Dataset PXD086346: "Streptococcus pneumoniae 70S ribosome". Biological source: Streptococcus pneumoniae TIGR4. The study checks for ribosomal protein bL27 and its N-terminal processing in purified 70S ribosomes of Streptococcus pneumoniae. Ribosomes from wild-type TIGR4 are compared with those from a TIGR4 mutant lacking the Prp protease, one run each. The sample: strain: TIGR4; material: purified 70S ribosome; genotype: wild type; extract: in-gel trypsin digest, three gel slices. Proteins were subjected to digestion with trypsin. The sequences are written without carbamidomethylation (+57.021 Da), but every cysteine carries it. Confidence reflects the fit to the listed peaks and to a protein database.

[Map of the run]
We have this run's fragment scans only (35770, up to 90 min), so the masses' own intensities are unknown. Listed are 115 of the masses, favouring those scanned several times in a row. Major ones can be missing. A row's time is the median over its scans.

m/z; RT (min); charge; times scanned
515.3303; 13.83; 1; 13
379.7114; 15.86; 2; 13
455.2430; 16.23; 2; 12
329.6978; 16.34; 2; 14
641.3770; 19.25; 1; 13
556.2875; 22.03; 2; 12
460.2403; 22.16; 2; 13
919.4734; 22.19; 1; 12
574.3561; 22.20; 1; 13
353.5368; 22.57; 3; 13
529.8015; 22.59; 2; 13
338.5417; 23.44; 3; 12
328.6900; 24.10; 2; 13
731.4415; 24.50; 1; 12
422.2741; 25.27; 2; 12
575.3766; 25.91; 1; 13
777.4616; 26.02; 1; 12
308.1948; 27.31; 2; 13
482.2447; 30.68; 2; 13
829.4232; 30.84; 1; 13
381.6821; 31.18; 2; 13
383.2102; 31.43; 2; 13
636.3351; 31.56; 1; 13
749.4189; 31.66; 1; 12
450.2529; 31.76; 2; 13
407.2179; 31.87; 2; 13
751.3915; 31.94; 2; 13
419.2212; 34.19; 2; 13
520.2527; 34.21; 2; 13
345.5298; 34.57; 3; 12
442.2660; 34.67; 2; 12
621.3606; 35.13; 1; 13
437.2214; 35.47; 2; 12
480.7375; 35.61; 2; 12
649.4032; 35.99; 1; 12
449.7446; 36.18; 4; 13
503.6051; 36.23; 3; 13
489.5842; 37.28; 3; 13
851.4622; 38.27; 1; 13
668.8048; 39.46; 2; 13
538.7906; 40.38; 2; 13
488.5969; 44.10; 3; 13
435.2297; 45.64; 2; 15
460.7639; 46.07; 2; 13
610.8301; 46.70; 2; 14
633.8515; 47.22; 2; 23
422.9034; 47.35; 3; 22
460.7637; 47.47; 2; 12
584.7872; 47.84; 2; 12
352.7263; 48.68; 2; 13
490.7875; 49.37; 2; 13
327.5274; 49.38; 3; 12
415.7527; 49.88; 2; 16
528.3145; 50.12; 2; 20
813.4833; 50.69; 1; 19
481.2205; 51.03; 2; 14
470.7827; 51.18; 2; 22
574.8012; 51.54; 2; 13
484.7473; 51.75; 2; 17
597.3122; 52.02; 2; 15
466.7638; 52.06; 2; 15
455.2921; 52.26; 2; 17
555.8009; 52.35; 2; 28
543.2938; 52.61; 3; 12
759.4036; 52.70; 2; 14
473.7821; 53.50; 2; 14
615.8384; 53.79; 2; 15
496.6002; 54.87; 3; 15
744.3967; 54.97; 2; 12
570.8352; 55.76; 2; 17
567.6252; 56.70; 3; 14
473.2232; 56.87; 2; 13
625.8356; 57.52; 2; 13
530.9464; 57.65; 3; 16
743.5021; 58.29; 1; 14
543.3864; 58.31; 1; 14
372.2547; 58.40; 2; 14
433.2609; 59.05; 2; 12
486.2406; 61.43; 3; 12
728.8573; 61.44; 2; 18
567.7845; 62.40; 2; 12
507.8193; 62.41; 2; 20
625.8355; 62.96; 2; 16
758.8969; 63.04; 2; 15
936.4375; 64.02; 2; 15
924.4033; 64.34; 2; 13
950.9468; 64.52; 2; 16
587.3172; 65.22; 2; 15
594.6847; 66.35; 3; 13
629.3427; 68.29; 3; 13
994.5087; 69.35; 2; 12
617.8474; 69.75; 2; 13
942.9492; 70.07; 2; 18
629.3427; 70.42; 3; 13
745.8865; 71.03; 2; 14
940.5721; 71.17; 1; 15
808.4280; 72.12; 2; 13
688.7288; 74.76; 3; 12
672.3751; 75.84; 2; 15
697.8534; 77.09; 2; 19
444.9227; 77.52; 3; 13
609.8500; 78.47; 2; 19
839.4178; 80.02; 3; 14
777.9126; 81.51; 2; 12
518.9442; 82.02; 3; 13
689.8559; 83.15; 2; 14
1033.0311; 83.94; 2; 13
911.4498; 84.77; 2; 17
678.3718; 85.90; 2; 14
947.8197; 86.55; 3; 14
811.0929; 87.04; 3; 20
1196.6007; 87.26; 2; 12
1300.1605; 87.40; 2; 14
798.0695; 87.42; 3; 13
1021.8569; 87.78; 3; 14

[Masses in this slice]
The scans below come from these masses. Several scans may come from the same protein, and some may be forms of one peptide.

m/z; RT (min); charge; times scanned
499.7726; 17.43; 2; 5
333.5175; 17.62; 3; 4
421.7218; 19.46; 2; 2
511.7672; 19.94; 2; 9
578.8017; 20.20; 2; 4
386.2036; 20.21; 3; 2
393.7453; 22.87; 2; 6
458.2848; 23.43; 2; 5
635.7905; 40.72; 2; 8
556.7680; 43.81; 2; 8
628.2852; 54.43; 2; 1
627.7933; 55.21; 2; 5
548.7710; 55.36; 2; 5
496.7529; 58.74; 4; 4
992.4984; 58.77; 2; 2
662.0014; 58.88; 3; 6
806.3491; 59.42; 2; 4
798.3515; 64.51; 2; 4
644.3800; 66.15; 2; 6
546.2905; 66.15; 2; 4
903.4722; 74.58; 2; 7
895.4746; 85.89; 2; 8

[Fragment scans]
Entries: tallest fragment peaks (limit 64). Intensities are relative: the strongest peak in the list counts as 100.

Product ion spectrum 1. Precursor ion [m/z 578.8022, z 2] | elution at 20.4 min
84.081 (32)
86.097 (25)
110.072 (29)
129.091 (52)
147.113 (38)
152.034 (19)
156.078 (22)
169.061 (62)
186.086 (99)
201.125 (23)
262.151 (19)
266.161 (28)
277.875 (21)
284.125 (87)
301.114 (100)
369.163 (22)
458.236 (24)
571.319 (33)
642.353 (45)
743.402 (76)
Peak identities: {"y1": 147.113, "y4": 458.236, "y5": 571.319, "y6": 642.353, "y7": 743.402, "b2": 186.086, "b3": 301.114, "y2-H2O": 266.161, "b2-NH3": 169.061, "int LS": 201.125, "Imm-K-NH3": 84.081, "Imm-L/I": 86.097, "Imm-H": 110.072}
ID: GQDLTALSSHK, firm, 99%

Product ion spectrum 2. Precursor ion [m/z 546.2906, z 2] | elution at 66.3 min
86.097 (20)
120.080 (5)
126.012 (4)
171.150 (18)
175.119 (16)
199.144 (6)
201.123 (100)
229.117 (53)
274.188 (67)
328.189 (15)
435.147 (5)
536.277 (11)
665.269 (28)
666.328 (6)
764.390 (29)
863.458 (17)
Peak identities: {"y1": 175.119, "y2": 274.188, "y4": 536.277, "y6": 764.390, "y7": 863.458, "b2": 229.117, "b3": 328.189, "a2": 201.123, "int VV-CO": 171.150, "int VV": 199.144, "Imm-L/I": 86.097, "Imm-F": 120.080}
ID: DIVVEFDVR, firm, 99%

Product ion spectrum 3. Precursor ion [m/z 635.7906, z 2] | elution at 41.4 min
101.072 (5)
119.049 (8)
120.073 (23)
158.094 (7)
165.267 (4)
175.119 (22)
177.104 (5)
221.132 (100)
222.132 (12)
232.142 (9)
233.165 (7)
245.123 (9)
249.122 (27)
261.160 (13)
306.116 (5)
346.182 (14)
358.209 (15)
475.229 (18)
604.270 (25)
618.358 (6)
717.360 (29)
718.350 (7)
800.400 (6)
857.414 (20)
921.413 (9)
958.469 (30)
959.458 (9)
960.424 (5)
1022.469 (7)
Peak identities: {"y1": 175.119, "y2": 232.142, "y3": 346.182, "y4": 475.229, "y5": 604.270, "y6": 717.360, "y8": 921.413, "y9": 1022.469, "b2": 249.122, "y1-NH3": 158.094, "y8-CH4SO": 857.414, "a2": 221.132}
ID: TFTGM[+15.9949]LEENGR, firm, 99%

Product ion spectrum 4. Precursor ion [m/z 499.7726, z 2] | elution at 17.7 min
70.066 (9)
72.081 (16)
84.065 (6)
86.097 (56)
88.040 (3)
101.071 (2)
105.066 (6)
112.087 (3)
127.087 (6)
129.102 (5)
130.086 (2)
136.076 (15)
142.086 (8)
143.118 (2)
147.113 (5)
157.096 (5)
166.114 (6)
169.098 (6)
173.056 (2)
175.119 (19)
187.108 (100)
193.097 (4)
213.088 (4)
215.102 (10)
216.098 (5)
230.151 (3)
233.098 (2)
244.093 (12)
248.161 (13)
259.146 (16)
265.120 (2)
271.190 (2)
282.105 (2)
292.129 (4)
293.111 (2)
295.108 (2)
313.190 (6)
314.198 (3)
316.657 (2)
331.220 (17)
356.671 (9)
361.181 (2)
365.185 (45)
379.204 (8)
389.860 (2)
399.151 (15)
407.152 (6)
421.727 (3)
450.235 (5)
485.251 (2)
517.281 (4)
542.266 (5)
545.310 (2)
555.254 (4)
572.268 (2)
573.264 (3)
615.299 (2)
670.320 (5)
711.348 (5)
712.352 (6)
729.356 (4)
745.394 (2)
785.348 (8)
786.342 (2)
Peak identities: {"y1": 175.119, "y2": 331.220, "y4": 517.281, "y4 2+": 259.146, "y5 2+": 316.657, "y6": 729.356, "y6 2+": 365.185, "y7 2+": 421.727, "y8 2+": 450.235, "b2": 157.096, "y2-NH3": 314.198, "y6-H2O": 711.348, "y6-NH3 2+": 356.671, "a2": 129.102, "int PD": 213.088, "int PDAD": 399.151, "int PDADR": 555.254, "Imm-P": 70.066, "Imm-V": 72.081, "Imm-L/I": 86.097, "Imm-D": 88.040, "Imm-R-NH3": 112.087}
ID: VGIPDADRR, firm, 99%

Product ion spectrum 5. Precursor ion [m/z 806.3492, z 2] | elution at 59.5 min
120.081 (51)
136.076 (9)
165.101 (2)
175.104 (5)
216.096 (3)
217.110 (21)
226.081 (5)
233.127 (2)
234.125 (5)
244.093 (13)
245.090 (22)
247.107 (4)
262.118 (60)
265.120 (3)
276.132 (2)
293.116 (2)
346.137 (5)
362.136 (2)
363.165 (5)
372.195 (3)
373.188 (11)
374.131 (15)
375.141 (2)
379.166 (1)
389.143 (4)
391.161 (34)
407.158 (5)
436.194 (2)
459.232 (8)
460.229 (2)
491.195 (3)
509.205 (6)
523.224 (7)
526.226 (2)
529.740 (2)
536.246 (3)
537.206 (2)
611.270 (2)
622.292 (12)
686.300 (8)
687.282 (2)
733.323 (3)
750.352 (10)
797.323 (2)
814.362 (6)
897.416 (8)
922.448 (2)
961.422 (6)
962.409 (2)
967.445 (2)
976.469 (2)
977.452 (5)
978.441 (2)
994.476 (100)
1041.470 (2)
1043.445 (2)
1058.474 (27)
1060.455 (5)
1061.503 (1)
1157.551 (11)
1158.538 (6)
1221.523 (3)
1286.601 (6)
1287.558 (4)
Peak identities: {"y4": 436.194, "y5": 523.224, "y6": 686.300, "y7": 814.362, "y8": 961.422, "y9": 1058.474, "y9 2+": 529.740, "y10": 1221.523, "y10 2+": 611.270, "b2": 262.118, "b3": 391.161, "y5-CH4SO": 459.232, "y6-CH4SO": 622.292, "y7-CH4SO": 750.352, "y7-NH3": 797.323, "y8-CH4SO": 897.416, "y9-CH4SO": 994.476, "b2-NH3": 245.090, "b3-NH3": 374.131, "b4-NH3": 537.206, "a2": 234.125, "a3": 363.165, "int NE-CO": 216.096, "int NE-H2O": 226.081, "int NE": 244.093, "int FQ": 276.132, "int PFQ": 373.188, "int NEY-H2O": 389.143, "int NEY": 407.158, "int FQYS": 526.226, "int YPFQ": 536.246, "Imm-F": 120.081, "Imm-Y": 136.076}
ID: FNEYPFQYSGGM[+15.9949]R, firm, 99%

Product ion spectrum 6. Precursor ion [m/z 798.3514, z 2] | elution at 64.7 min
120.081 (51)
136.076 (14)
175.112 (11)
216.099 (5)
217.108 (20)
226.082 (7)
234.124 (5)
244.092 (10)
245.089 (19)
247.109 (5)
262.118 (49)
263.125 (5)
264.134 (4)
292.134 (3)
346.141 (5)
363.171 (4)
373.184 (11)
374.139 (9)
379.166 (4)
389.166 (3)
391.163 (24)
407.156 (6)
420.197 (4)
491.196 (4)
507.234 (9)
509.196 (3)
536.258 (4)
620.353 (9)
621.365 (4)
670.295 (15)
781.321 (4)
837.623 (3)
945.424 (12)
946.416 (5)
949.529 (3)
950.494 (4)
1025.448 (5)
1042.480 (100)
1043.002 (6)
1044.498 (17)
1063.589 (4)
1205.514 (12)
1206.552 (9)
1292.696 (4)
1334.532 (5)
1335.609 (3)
Relative to scan 5, the neutral mass is about 16.00 Da lighter. The peaks in common include scan 5's b2 and b3. Shifted by that mass: scan 5's y4 to 420.197, y5 to 507.234, y6 to 670.295, y8 to 945.424, y9 to 1042.480.
Peak identities: {"y4": 420.197, "y5": 507.234, "y6": 670.295, "y8": 945.424, "y9": 1042.480, "b2": 262.118, "b3": 391.163, "y9-NH3": 1025.448, "b2-NH3": 245.089, "b3-NH3": 374.139, "b6-NH3": 781.321, "a2": 234.124, "a3": 363.171, "int NE-CO": 216.099, "int NE-H2O": 226.082, "int NE": 244.092, "int PFQ": 373.184, "int NEY": 407.156, "Imm-F": 120.081, "Imm-Y": 136.076}
ID: FNEYPFQYSGGMR, firm, 99%

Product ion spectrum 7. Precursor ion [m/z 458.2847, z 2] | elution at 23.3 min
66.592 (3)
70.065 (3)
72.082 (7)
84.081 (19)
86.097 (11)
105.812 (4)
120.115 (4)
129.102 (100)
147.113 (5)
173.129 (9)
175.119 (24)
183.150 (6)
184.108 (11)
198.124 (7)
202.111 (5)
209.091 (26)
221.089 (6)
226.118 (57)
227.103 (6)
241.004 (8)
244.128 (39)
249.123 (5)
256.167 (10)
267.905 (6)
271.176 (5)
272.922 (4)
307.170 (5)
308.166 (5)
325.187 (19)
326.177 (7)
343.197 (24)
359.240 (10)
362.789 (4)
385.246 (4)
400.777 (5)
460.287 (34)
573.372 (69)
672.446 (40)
Peak identities: {"y1": 175.119, "y3": 359.240, "y4": 460.287, "y5": 573.372, "y6": 672.446, "y7 2+": 400.777, "b2": 244.128, "b3": 343.197, "y2-NH3": 271.176, "b2-H2O": 226.118, "b2-NH3": 227.103, "b3-H2O": 325.187, "b3-NH3": 326.177, "int VLTA": 385.246, "Imm-V": 72.082, "Imm-K-NH3": 84.081, "Imm-L/I": 86.097}
ID: DKVLTAIR, firm, 99%

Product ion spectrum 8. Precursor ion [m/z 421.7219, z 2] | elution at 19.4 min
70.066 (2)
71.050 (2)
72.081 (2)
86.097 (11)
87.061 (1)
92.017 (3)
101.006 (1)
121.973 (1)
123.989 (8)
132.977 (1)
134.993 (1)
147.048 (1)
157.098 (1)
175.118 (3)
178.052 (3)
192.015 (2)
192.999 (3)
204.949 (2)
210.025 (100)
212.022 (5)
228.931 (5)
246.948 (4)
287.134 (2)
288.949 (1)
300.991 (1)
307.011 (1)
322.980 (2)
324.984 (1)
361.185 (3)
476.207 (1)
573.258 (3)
Against scan 4, the neutral mass is about 156.10 Da lighter. Shared peaks include scan 4's b2 and y1. Moved by the same mass, divided by the ion's charge: that scan's y4 to 361.185 (y3 here), y6 to 573.258 (y5 here), y6 2+ to 287.134 (y5 2+ here).
Peak identities: {"y1": 175.118, "y3": 361.185, "y4": 476.207, "y5": 573.258, "y5 2+": 287.134, "b2": 157.098, "Imm-P": 70.066, "Imm-V": 72.081, "Imm-L/I": 86.097}
ID: VGIPDADR, firm, 99%

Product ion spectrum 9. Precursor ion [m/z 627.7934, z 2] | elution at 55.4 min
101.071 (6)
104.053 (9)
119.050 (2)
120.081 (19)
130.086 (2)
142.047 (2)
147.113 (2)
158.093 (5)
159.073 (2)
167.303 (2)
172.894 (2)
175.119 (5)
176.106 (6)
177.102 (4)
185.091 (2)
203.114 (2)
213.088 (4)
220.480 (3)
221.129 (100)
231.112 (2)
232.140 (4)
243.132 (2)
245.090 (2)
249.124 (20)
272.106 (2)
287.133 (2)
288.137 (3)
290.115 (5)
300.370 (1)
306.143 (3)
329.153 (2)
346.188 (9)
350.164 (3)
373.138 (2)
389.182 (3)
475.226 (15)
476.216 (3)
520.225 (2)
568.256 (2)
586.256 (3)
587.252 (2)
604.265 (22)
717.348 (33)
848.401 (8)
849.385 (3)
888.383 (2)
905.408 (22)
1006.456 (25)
Compared with scan 3, this peptide measures about 15.99 Da lighter. Shared peaks include scan 3's b2, y1, y2, y3, y4, y5 and y6. Moved by the same mass: scan 3's y8 to 905.408, y9 to 1006.456.
Peak identities: {"y1": 175.119, "y2": 232.140, "y3": 346.188, "y4": 475.226, "y5": 604.265, "y6": 717.348, "y7": 848.401, "y8": 905.408, "y9": 1006.456, "b2": 249.124, "y1-NH3": 158.093, "y3-NH3": 329.153, "y5-H2O": 586.256, "y5-NH3": 587.252, "y8-NH3": 888.383, "y10-H2O 2+": 568.256, "b2-H2O": 231.112, "b4-H2O": 389.182, "b5-H2O": 520.225, "a2": 221.129, "int LE": 243.132, "int TGM-H2O": 272.106, "int FTG-H2O": 288.137, "int TGM": 290.115, "int FTG": 306.143, "int EEN": 373.138, "Imm-M": 104.053, "Imm-F": 120.081}
ID: TFTGMLEENGR, firm, 99%

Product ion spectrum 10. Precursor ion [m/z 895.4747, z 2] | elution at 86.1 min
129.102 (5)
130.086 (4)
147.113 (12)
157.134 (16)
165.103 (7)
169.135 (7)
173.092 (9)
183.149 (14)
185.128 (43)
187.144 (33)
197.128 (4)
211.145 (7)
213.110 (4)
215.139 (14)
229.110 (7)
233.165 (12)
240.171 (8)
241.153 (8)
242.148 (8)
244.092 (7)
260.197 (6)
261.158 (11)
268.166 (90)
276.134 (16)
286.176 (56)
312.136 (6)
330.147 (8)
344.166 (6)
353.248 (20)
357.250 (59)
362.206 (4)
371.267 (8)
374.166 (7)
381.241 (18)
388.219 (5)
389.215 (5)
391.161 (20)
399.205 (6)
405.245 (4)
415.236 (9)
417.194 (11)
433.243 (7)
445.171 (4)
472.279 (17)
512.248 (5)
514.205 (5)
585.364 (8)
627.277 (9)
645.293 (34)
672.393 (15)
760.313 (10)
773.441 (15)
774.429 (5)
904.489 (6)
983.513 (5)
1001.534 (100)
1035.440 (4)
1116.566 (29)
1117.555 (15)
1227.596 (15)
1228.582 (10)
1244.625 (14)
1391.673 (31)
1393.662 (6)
Peak identities: {"y1": 147.113, "y2": 260.197, "y3": 357.250, "y4": 472.279, "y5": 585.364, "y6": 672.393, "y7": 773.441, "y8": 904.489, "y9": 1001.534, "y10": 1116.566, "y11": 1244.625, "b2": 185.128, "b3": 286.176, "y1-H2O": 129.102, "y1-NH3": 130.086, "y11-NH3": 1227.596, "b3-H2O": 268.166, "a2": 157.134, "int AT": 173.092, "int PI-CO": 183.149, "int TI-CO": 187.144, "int TI-H2O": 197.128, "int PI": 211.145, "int TI": 215.139, "int IF-CO": 233.165, "int QD": 244.092, "int IF": 261.158, "int FQ": 276.134, "int PMT-H2O": 312.136, "int PMT": 330.147, "int TIF": 362.206, "int FQD": 391.161, "int ATIF": 433.243, "int PMTSLD": 645.293}
ID: IATIFQDPMTSLDPIK, firm, 99%

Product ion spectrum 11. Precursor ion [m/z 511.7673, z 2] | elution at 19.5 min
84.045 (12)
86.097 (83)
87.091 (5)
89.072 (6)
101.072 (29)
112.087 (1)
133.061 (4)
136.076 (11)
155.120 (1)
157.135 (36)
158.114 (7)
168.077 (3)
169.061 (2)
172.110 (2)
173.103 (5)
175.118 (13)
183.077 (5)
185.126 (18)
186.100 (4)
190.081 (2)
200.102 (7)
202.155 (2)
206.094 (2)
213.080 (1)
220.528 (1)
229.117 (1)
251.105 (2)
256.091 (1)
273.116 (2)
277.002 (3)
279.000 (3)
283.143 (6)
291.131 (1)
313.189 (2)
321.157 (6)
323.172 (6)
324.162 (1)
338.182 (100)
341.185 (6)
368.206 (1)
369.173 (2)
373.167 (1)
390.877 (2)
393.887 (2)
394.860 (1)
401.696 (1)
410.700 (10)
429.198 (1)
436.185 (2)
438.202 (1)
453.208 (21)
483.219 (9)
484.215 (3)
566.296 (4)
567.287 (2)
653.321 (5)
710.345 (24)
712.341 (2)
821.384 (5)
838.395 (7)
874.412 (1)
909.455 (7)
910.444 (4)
Peak identities: {"y1": 175.118, "y2": 338.182, "y3": 453.208, "y4": 566.296, "y5": 653.321, "y6": 710.345, "y7": 838.395, "y8": 909.455, "b2": 185.126, "b3": 313.189, "y2-NH3": 321.157, "y3-NH3": 436.185, "y7-NH3": 821.384, "y7-H2O 2+": 410.700, "a2": 157.135, "int AQ": 200.102, "int ID": 229.117, "int QGS": 273.116, "Imm-Q-NH3": 84.045, "Imm-L/I": 86.097, "Imm-Q": 101.072, "Imm-R-NH3": 112.087, "Imm-Y": 136.076}
ID: IAQGSIDYR, firm, 99%

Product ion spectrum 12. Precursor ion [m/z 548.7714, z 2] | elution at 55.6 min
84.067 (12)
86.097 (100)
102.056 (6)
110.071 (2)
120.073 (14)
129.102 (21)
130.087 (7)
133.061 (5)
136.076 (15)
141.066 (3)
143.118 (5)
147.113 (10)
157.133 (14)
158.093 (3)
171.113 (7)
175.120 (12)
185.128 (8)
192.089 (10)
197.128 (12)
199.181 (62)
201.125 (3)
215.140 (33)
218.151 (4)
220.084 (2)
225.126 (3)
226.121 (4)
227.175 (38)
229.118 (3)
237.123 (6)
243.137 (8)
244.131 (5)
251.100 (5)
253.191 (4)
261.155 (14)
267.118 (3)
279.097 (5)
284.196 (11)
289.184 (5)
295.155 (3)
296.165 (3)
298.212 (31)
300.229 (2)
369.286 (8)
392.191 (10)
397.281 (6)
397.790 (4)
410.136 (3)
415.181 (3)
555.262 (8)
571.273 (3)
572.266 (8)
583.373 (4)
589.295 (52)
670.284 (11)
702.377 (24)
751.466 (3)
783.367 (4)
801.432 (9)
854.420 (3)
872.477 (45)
Peak identities: {"y1": 147.113, "y2": 261.155, "y3": 392.191, "y4": 555.262, "y5": 670.284, "y6": 783.367, "y7": 854.420, "b2": 243.137, "y1-H2O": 129.102, "y1-NH3": 130.087, "y2-NH3": 244.131, "b2-H2O": 225.126, "b3-H2O": 296.165, "a1": 102.056, "a2": 215.140, "int LAI": 298.212, "int DYM": 410.136, "Imm-L/I": 86.097, "Imm-Y": 136.076}
ID: ELAIDYMNK, firm, 99%

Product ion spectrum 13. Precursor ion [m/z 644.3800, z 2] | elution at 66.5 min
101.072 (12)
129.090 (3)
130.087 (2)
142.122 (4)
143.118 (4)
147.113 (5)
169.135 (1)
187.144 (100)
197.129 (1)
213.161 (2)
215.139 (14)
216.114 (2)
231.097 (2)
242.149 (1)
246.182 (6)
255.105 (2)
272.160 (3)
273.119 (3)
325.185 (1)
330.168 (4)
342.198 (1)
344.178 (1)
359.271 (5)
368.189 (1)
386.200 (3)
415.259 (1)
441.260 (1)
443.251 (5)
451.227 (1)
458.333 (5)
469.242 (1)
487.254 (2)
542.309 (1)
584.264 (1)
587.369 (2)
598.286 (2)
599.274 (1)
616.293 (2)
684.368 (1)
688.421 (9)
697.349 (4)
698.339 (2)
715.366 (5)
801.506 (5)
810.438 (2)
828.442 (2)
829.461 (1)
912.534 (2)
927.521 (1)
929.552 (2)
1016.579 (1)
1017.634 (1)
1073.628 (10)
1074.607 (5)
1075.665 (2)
Peak identities: {"y1": 147.113, "y2": 246.182, "y3": 359.271, "y4": 458.333, "y5": 587.369, "y6": 688.421, "y7": 801.506, "y8": 929.552, "y9": 1016.579, "y10": 1073.628, "b2": 215.139, "b3": 272.160, "b5": 487.254, "y1-NH3": 130.087, "y8-NH3": 912.534, "b2-H2O": 197.129, "b5-H2O": 469.242, "b7-NH3": 684.368, "a2": 187.144, "int VI": 213.161, "int TE": 231.097, "int QI": 242.149, "int GSQ": 273.119, "int TEV": 330.168, "int IGSQ": 386.200, "int ITEV": 443.251, "Imm-Q": 101.072}
ID: TIGSQITEVIVK, firm, 99%

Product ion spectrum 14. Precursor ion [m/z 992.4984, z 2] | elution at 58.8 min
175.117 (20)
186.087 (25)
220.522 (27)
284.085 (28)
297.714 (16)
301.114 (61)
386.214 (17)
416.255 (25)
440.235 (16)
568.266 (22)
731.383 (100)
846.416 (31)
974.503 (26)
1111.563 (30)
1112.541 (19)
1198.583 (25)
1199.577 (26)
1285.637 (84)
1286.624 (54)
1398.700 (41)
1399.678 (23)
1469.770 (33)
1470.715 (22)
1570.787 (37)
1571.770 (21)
Against scan 1, this peptide measures about 827.39 Da heavier. The peaks in common include that scan's b2 and b3. Shifted by that mass: that scan's y1 to 974.503 (y7 here), y4 to 1285.637 (y10 here), y5 to 1398.700 (y11 here), y6 to 1469.770 (y12 here), y7 to 1570.787 (y13 here).
Peak identities: {"y1": 175.117, "y3": 416.255, "y5": 731.383, "y6": 846.416, "y7": 974.503, "y8": 1111.563, "y9": 1198.583, "y10": 1285.637, "y11": 1398.700, "y12": 1469.770, "y13": 1570.787, "b2": 186.087, "b3": 301.114, "b3-NH3": 284.085, "b6-H2O": 568.266, "y9 M+1": 1199.577}
ID: GQDLTALSSHKDWEQIR, firm, 99%

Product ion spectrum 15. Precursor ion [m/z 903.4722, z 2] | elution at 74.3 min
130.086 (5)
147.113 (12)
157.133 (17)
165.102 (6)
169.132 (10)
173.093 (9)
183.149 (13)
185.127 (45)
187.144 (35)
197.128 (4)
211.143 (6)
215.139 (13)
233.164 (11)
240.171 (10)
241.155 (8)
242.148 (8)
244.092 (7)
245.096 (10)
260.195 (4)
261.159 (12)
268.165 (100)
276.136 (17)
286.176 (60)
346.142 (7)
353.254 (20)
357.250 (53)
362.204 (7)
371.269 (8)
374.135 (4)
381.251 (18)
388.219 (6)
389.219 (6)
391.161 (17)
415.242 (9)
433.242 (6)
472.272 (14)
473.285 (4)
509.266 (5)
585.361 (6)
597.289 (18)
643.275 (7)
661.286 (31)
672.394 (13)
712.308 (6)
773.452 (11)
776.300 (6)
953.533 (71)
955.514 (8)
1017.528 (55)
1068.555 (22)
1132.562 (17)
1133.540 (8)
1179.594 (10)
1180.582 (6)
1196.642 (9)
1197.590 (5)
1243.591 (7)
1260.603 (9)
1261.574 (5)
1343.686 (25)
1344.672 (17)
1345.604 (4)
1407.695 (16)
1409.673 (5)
Compared with scan 10, the neutral mass is about 16.00 Da heavier. The peaks in common include that scan's b3, y1, y2, y3, y4, y5, y6 and y7. Shifted by that mass: that scan's y9 to 1017.528, y10 to 1132.562, y11 to 1260.603.
Peak identities: {"y1": 147.113, "y2": 260.195, "y3": 357.250, "y4": 472.272, "y5": 585.361, "y6": 672.394, "y7": 773.452, "y9": 1017.528, "y9 2+": 509.266, "y10": 1132.562, "y11": 1260.603, "y12": 1407.695, "b2": 185.127, "b3": 286.176, "y1-NH3": 130.086, "y9-CH4SO": 953.533, "y10-CH4SO": 1068.555, "y11-NH3": 1243.591, "y12-CH4SO": 1343.686, "b3-H2O": 268.165, "b4-H2O": 381.251, "a2": 157.133, "int AT": 173.093, "int PI-CO": 183.149, "int TI-CO": 187.144, "int TI-H2O": 197.128, "int PI": 211.143, "int TI": 215.139, "int IF-CO": 233.164, "int QD": 244.092, "int PM[+15.9949]": 245.096, "int IF": 261.159, "int FQ": 276.136, "int PM[+15.9949]T": 346.142, "int TIF": 362.204, "int IFQ": 389.219, "int FQD": 391.161, "int ATIF": 433.242, "int PM[+15.9949]TSLD": 661.286}
ID: IATIFQDPM[+15.9949]TSLDPIK, firm, 99%

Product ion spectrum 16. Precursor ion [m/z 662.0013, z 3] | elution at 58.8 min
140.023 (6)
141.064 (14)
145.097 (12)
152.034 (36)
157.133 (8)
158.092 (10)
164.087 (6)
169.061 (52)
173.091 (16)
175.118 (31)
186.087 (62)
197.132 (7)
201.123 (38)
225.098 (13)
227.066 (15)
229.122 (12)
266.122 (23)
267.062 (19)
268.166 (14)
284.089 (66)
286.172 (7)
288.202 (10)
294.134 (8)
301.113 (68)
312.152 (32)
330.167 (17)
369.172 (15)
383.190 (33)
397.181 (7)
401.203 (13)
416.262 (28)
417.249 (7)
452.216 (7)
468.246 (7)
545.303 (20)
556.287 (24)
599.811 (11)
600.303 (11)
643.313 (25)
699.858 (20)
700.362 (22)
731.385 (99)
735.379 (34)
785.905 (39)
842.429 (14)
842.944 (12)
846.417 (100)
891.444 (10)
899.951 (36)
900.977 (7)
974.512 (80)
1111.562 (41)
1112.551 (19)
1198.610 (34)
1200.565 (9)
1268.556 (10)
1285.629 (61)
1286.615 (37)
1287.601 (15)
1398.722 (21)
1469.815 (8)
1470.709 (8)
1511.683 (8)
The same neutral mass as scan 14, at another charge and at about the same time. The peaks in common include scan 14's y1, y3, y5, y6, y7, y8, y10 and y11.
Peak identities: {"y1": 175.118, "y2": 288.202, "y3": 416.262, "y4": 545.303, "y5": 731.385, "y6": 846.417, "y7": 974.512, "y8": 1111.562, "y8 2+": 556.287, "y9": 1198.610, "y9 2+": 599.811, "y10": 1285.629, "y10 2+": 643.313, "y11": 1398.722, "y11 2+": 699.858, "y12 2+": 735.379, "y13 2+": 785.905, "y14 2+": 842.429, "y15 2+": 899.951, "b2": 186.087, "b3": 301.113, "y15-NH3 2+": 891.444, "b2-NH3": 169.061, "b3-NH3": 284.089, "a2": 158.092, "int TA-CO": 145.097, "int TA": 173.091, "int LS": 201.123, "int SH": 225.098, "int DLT": 330.167, "int DLTA": 401.203, "y11 2+ M+1": 700.362}
ID: GQDLTALSSHKDWEQIR, firm, 99%

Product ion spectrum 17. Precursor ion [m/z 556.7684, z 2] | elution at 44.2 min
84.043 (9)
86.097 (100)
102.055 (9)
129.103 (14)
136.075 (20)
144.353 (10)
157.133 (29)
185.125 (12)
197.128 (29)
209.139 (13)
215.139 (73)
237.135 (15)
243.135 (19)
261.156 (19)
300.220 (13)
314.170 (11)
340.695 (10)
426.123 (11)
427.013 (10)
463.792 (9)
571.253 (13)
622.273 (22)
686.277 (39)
Against scan 12, this peptide measures about 15.99 Da heavier. Recurring here: scan 12's b2 and y2. Shifted by that mass: that scan's y4 to 571.253, y5 to 686.277.
Peak identities: {"y2": 261.156, "y4": 571.253, "y5": 686.277, "b2": 243.135, "b3": 314.170, "y1-H2O": 129.103, "a1": 102.055, "a2": 215.139, "Imm-E-H2O": 84.043, "Imm-L/I": 86.097, "Imm-Y": 136.075}
ID: ELAIDYM[+15.9949]NK, firm, 99%

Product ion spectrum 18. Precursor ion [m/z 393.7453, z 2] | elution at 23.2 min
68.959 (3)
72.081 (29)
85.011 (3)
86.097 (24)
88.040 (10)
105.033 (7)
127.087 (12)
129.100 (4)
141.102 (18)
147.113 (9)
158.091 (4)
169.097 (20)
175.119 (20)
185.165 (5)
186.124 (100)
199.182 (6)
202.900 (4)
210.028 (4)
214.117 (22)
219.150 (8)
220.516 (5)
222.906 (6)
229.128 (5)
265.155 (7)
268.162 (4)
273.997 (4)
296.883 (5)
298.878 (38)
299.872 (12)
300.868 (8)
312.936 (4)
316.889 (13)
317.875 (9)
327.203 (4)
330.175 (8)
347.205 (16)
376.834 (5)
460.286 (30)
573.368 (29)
Peak identities: {"y1": 175.119, "y3": 347.205, "y4": 460.286, "y5": 573.368, "b2": 214.117, "b3": 327.203, "y1-NH3": 158.091, "y2-NH3": 229.128, "y3-NH3": 330.175, "a2": 186.124, "Imm-V": 72.081, "Imm-L/I": 86.097}
ID: NVILTAR, good, 90%

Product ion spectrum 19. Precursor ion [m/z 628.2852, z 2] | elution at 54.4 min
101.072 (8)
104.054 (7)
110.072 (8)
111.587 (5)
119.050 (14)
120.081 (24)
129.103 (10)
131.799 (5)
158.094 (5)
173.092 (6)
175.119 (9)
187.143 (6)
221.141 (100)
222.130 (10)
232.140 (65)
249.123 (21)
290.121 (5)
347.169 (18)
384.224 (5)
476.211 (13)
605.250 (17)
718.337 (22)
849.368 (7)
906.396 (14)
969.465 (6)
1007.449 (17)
Against scan 9, this peptide measures about 0.98 Da heavier. The peaks in common include scan 9's b2, y1 and y2. Shifted by that mass: scan 9's y3 to 347.169, y4 to 476.211, y5 to 605.250, y6 to 718.337, y7 to 849.368.
Peak identities: {"y1": 175.119, "y2": 232.140, "y3": 347.169, "y4": 476.211, "y5": 605.250, "y6": 718.337, "y7": 849.368, "y8": 906.396, "y9": 1007.449, "b2": 249.123, "y1-NH3": 158.094, "Imm-M": 104.054, "Imm-F": 120.081}
ID: TFTGMLEEN[+0.9840]GR, firm, 99%

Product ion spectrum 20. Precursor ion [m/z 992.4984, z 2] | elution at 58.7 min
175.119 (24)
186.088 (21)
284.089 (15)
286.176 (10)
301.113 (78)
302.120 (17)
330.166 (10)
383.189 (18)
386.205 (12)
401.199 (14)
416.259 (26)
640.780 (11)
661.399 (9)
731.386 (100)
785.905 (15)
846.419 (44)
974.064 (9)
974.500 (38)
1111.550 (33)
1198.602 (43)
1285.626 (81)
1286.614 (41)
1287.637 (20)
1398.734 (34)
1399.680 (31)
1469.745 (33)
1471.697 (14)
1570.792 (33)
The same precursor as scan 14 and at about the same time. Recurring here: that scan's y5, y6, y7, y8, y9, y10, y12 and y13.
Peak identities: {"y1": 175.119, "y3": 416.259, "y5": 731.386, "y6": 846.419, "y7": 974.500, "y8": 1111.550, "y9": 1198.602, "y10": 1285.626, "y11": 1398.734, "y12": 1469.745, "y13": 1570.792, "y13 2+": 785.905, "b2": 186.088, "b3": 301.113, "b3-NH3": 284.089, "int LTA": 286.176, "int DLT": 330.166}
ID: GQDLTALSSHKDWEQIR, firm, 99%

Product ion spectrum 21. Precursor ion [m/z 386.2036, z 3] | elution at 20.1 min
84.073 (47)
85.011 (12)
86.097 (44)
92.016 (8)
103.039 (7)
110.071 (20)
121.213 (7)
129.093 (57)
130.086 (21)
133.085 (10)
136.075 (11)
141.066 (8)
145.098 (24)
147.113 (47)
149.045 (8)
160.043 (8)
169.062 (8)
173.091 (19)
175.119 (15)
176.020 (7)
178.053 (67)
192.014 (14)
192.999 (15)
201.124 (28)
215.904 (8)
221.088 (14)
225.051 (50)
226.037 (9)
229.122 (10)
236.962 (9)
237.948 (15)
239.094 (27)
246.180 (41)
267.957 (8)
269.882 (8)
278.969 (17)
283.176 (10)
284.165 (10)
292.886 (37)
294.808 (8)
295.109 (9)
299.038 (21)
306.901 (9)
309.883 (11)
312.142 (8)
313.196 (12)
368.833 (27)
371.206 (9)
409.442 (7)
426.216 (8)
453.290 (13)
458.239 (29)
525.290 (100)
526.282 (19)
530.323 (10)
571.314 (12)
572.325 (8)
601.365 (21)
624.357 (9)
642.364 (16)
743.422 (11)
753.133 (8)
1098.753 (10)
The same neutral mass as scan 1, at another charge and at about the same time. Shared peaks include that scan's y1, y4, y5 and y6.
Peak identities: {"y1": 147.113, "y3": 371.206, "y4": 458.239, "y5": 571.314, "y6": 642.364, "y7": 743.422, "y1-NH3": 130.086, "y6-H2O": 624.357, "b2-NH3": 169.062, "Imm-L/I": 86.097, "Imm-H": 110.071}
ID: GQDLTALSSHK, firm, 99%

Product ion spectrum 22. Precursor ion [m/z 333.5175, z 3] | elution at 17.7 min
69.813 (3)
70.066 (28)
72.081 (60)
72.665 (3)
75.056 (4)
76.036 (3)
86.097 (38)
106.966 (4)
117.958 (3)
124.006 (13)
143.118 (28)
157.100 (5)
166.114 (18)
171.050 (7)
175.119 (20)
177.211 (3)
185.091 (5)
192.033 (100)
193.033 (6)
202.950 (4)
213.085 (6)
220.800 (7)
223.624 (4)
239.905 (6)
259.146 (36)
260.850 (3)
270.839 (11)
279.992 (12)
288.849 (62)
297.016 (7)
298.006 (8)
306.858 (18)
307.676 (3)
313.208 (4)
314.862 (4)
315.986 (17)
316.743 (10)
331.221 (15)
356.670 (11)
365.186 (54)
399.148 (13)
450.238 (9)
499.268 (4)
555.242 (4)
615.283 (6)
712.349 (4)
The same neutral mass as scan 4, in a different charge state and at about the same time. Shared peaks include that scan's b2, y1, y2, y4 2+, y6 2+ and y8 2+.
Peak identities: {"y1": 175.119, "y2": 331.221, "y2 2+": 166.114, "y3 2+": 223.624, "y4 2+": 259.146, "y6 2+": 365.186, "y8 2+": 450.238, "b2": 157.100, "y2-H2O": 313.208, "y4-H2O": 499.268, "y5-NH3": 615.283, "y6-NH3 2+": 356.670, "int PD-CO": 185.091, "int PD": 213.085, "Imm-P": 70.066, "Imm-V": 72.081, "Imm-L/I": 86.097}
ID: VGIPDADRR, firm, 99%

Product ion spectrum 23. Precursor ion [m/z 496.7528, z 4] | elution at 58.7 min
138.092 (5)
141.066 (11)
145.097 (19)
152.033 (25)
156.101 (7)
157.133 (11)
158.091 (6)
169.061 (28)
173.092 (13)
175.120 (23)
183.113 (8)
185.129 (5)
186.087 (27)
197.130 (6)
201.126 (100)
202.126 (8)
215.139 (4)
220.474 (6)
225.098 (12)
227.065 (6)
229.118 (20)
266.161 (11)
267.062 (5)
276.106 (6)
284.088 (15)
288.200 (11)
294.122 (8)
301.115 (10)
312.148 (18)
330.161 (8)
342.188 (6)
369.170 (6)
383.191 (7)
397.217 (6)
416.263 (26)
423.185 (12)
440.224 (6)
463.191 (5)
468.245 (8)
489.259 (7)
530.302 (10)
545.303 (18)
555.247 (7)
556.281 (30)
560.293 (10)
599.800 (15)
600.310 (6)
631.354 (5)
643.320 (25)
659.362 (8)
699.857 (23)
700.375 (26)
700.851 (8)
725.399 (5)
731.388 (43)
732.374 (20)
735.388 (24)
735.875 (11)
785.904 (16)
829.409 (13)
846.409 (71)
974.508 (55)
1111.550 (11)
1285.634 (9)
Same neutral mass as scan 16, at another charge and at about the same time. Recurring here: scan 16's y8, y8 2+, y9 2+, y10, y10 2+, y11 2+, y12 2+ and y13 2+.
Peak identities: {"y1": 175.120, "y2": 288.200, "y3": 416.263, "y4": 545.303, "y5": 731.388, "y6": 846.409, "y7": 974.508, "y8": 1111.550, "y8 2+": 556.281, "y9 2+": 599.800, "y10": 1285.634, "y10 2+": 643.320, "y11 2+": 699.857, "y12 2+": 735.388, "y13 2+": 785.904, "y15 3+": 600.310, "b2": 186.087, "b3": 301.115, "b2-NH3": 169.061, "b3-NH3": 284.088, "a2": 158.091, "int TA-CO": 145.097, "int AL-CO": 157.133, "int TA": 173.092, "int AL": 185.129, "int LT-H2O": 197.130, "int LT": 215.139, "int SH": 225.098, "int DL": 229.118, "int HK": 266.161, "int SSHK": 440.224}
ID: GQDLTALSSHKDWEQIR, firm, 99%
Likely also present: RGQFAVEGINQLR [z=3] - b3 342.188, b4 489.259, y4 530.302, b5 560.293, b6 659.362

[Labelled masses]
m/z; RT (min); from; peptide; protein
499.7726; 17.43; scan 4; VGIPDADRR; amiE
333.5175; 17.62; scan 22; VGIPDADRR; amiE
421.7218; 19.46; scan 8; VGIPDADR; amiE
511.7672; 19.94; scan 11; IAQGSIDYR; amiE
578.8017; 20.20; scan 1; GQDLTALSSHK; amiE
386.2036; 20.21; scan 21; GQDLTALSSHK; amiE
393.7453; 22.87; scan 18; NVILTAR; amiE
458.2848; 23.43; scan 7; DKVLTAIR; amiE
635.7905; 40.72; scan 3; TFTGM[+15.9949]LEENGR; amiE
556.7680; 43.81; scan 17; ELAIDYM[+15.9949]NK; amiE
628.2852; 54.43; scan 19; TFTGMLEEN[+0.9840]GR; amiE
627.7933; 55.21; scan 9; TFTGMLEENGR; amiE
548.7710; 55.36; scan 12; ELAIDYMNK; amiE
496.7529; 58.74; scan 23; GQDLTALSSHKDWEQIR; amiE
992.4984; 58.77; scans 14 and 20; GQDLTALSSHKDWEQIR; amiE
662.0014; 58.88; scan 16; GQDLTALSSHKDWEQIR; amiE
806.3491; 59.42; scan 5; FNEYPFQYSGGM[+15.9949]R; amiE
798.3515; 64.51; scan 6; FNEYPFQYSGGMR; amiE
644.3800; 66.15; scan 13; TIGSQITEVIVK; amiE
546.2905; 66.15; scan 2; DIVVEFDVR; amiE
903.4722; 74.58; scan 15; IATIFQDPM[+15.9949]TSLDPIK; amiE
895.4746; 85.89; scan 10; IATIFQDPMTSLDPIK; amiE

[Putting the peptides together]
- Scans 1, 2, 3, 4, 5, 6, 7, 8, 9, 10, 11, 12, 13, 14, 15, 16, 17, 18, 19, 20, 21, 22 and 23: 13 peptides of Oligopeptide transport ATP-binding protein AmiE (amiE, P0A2U8). These scans cover residues 6-29, 57-93, 97-124 and 135-165 of its 355 residues.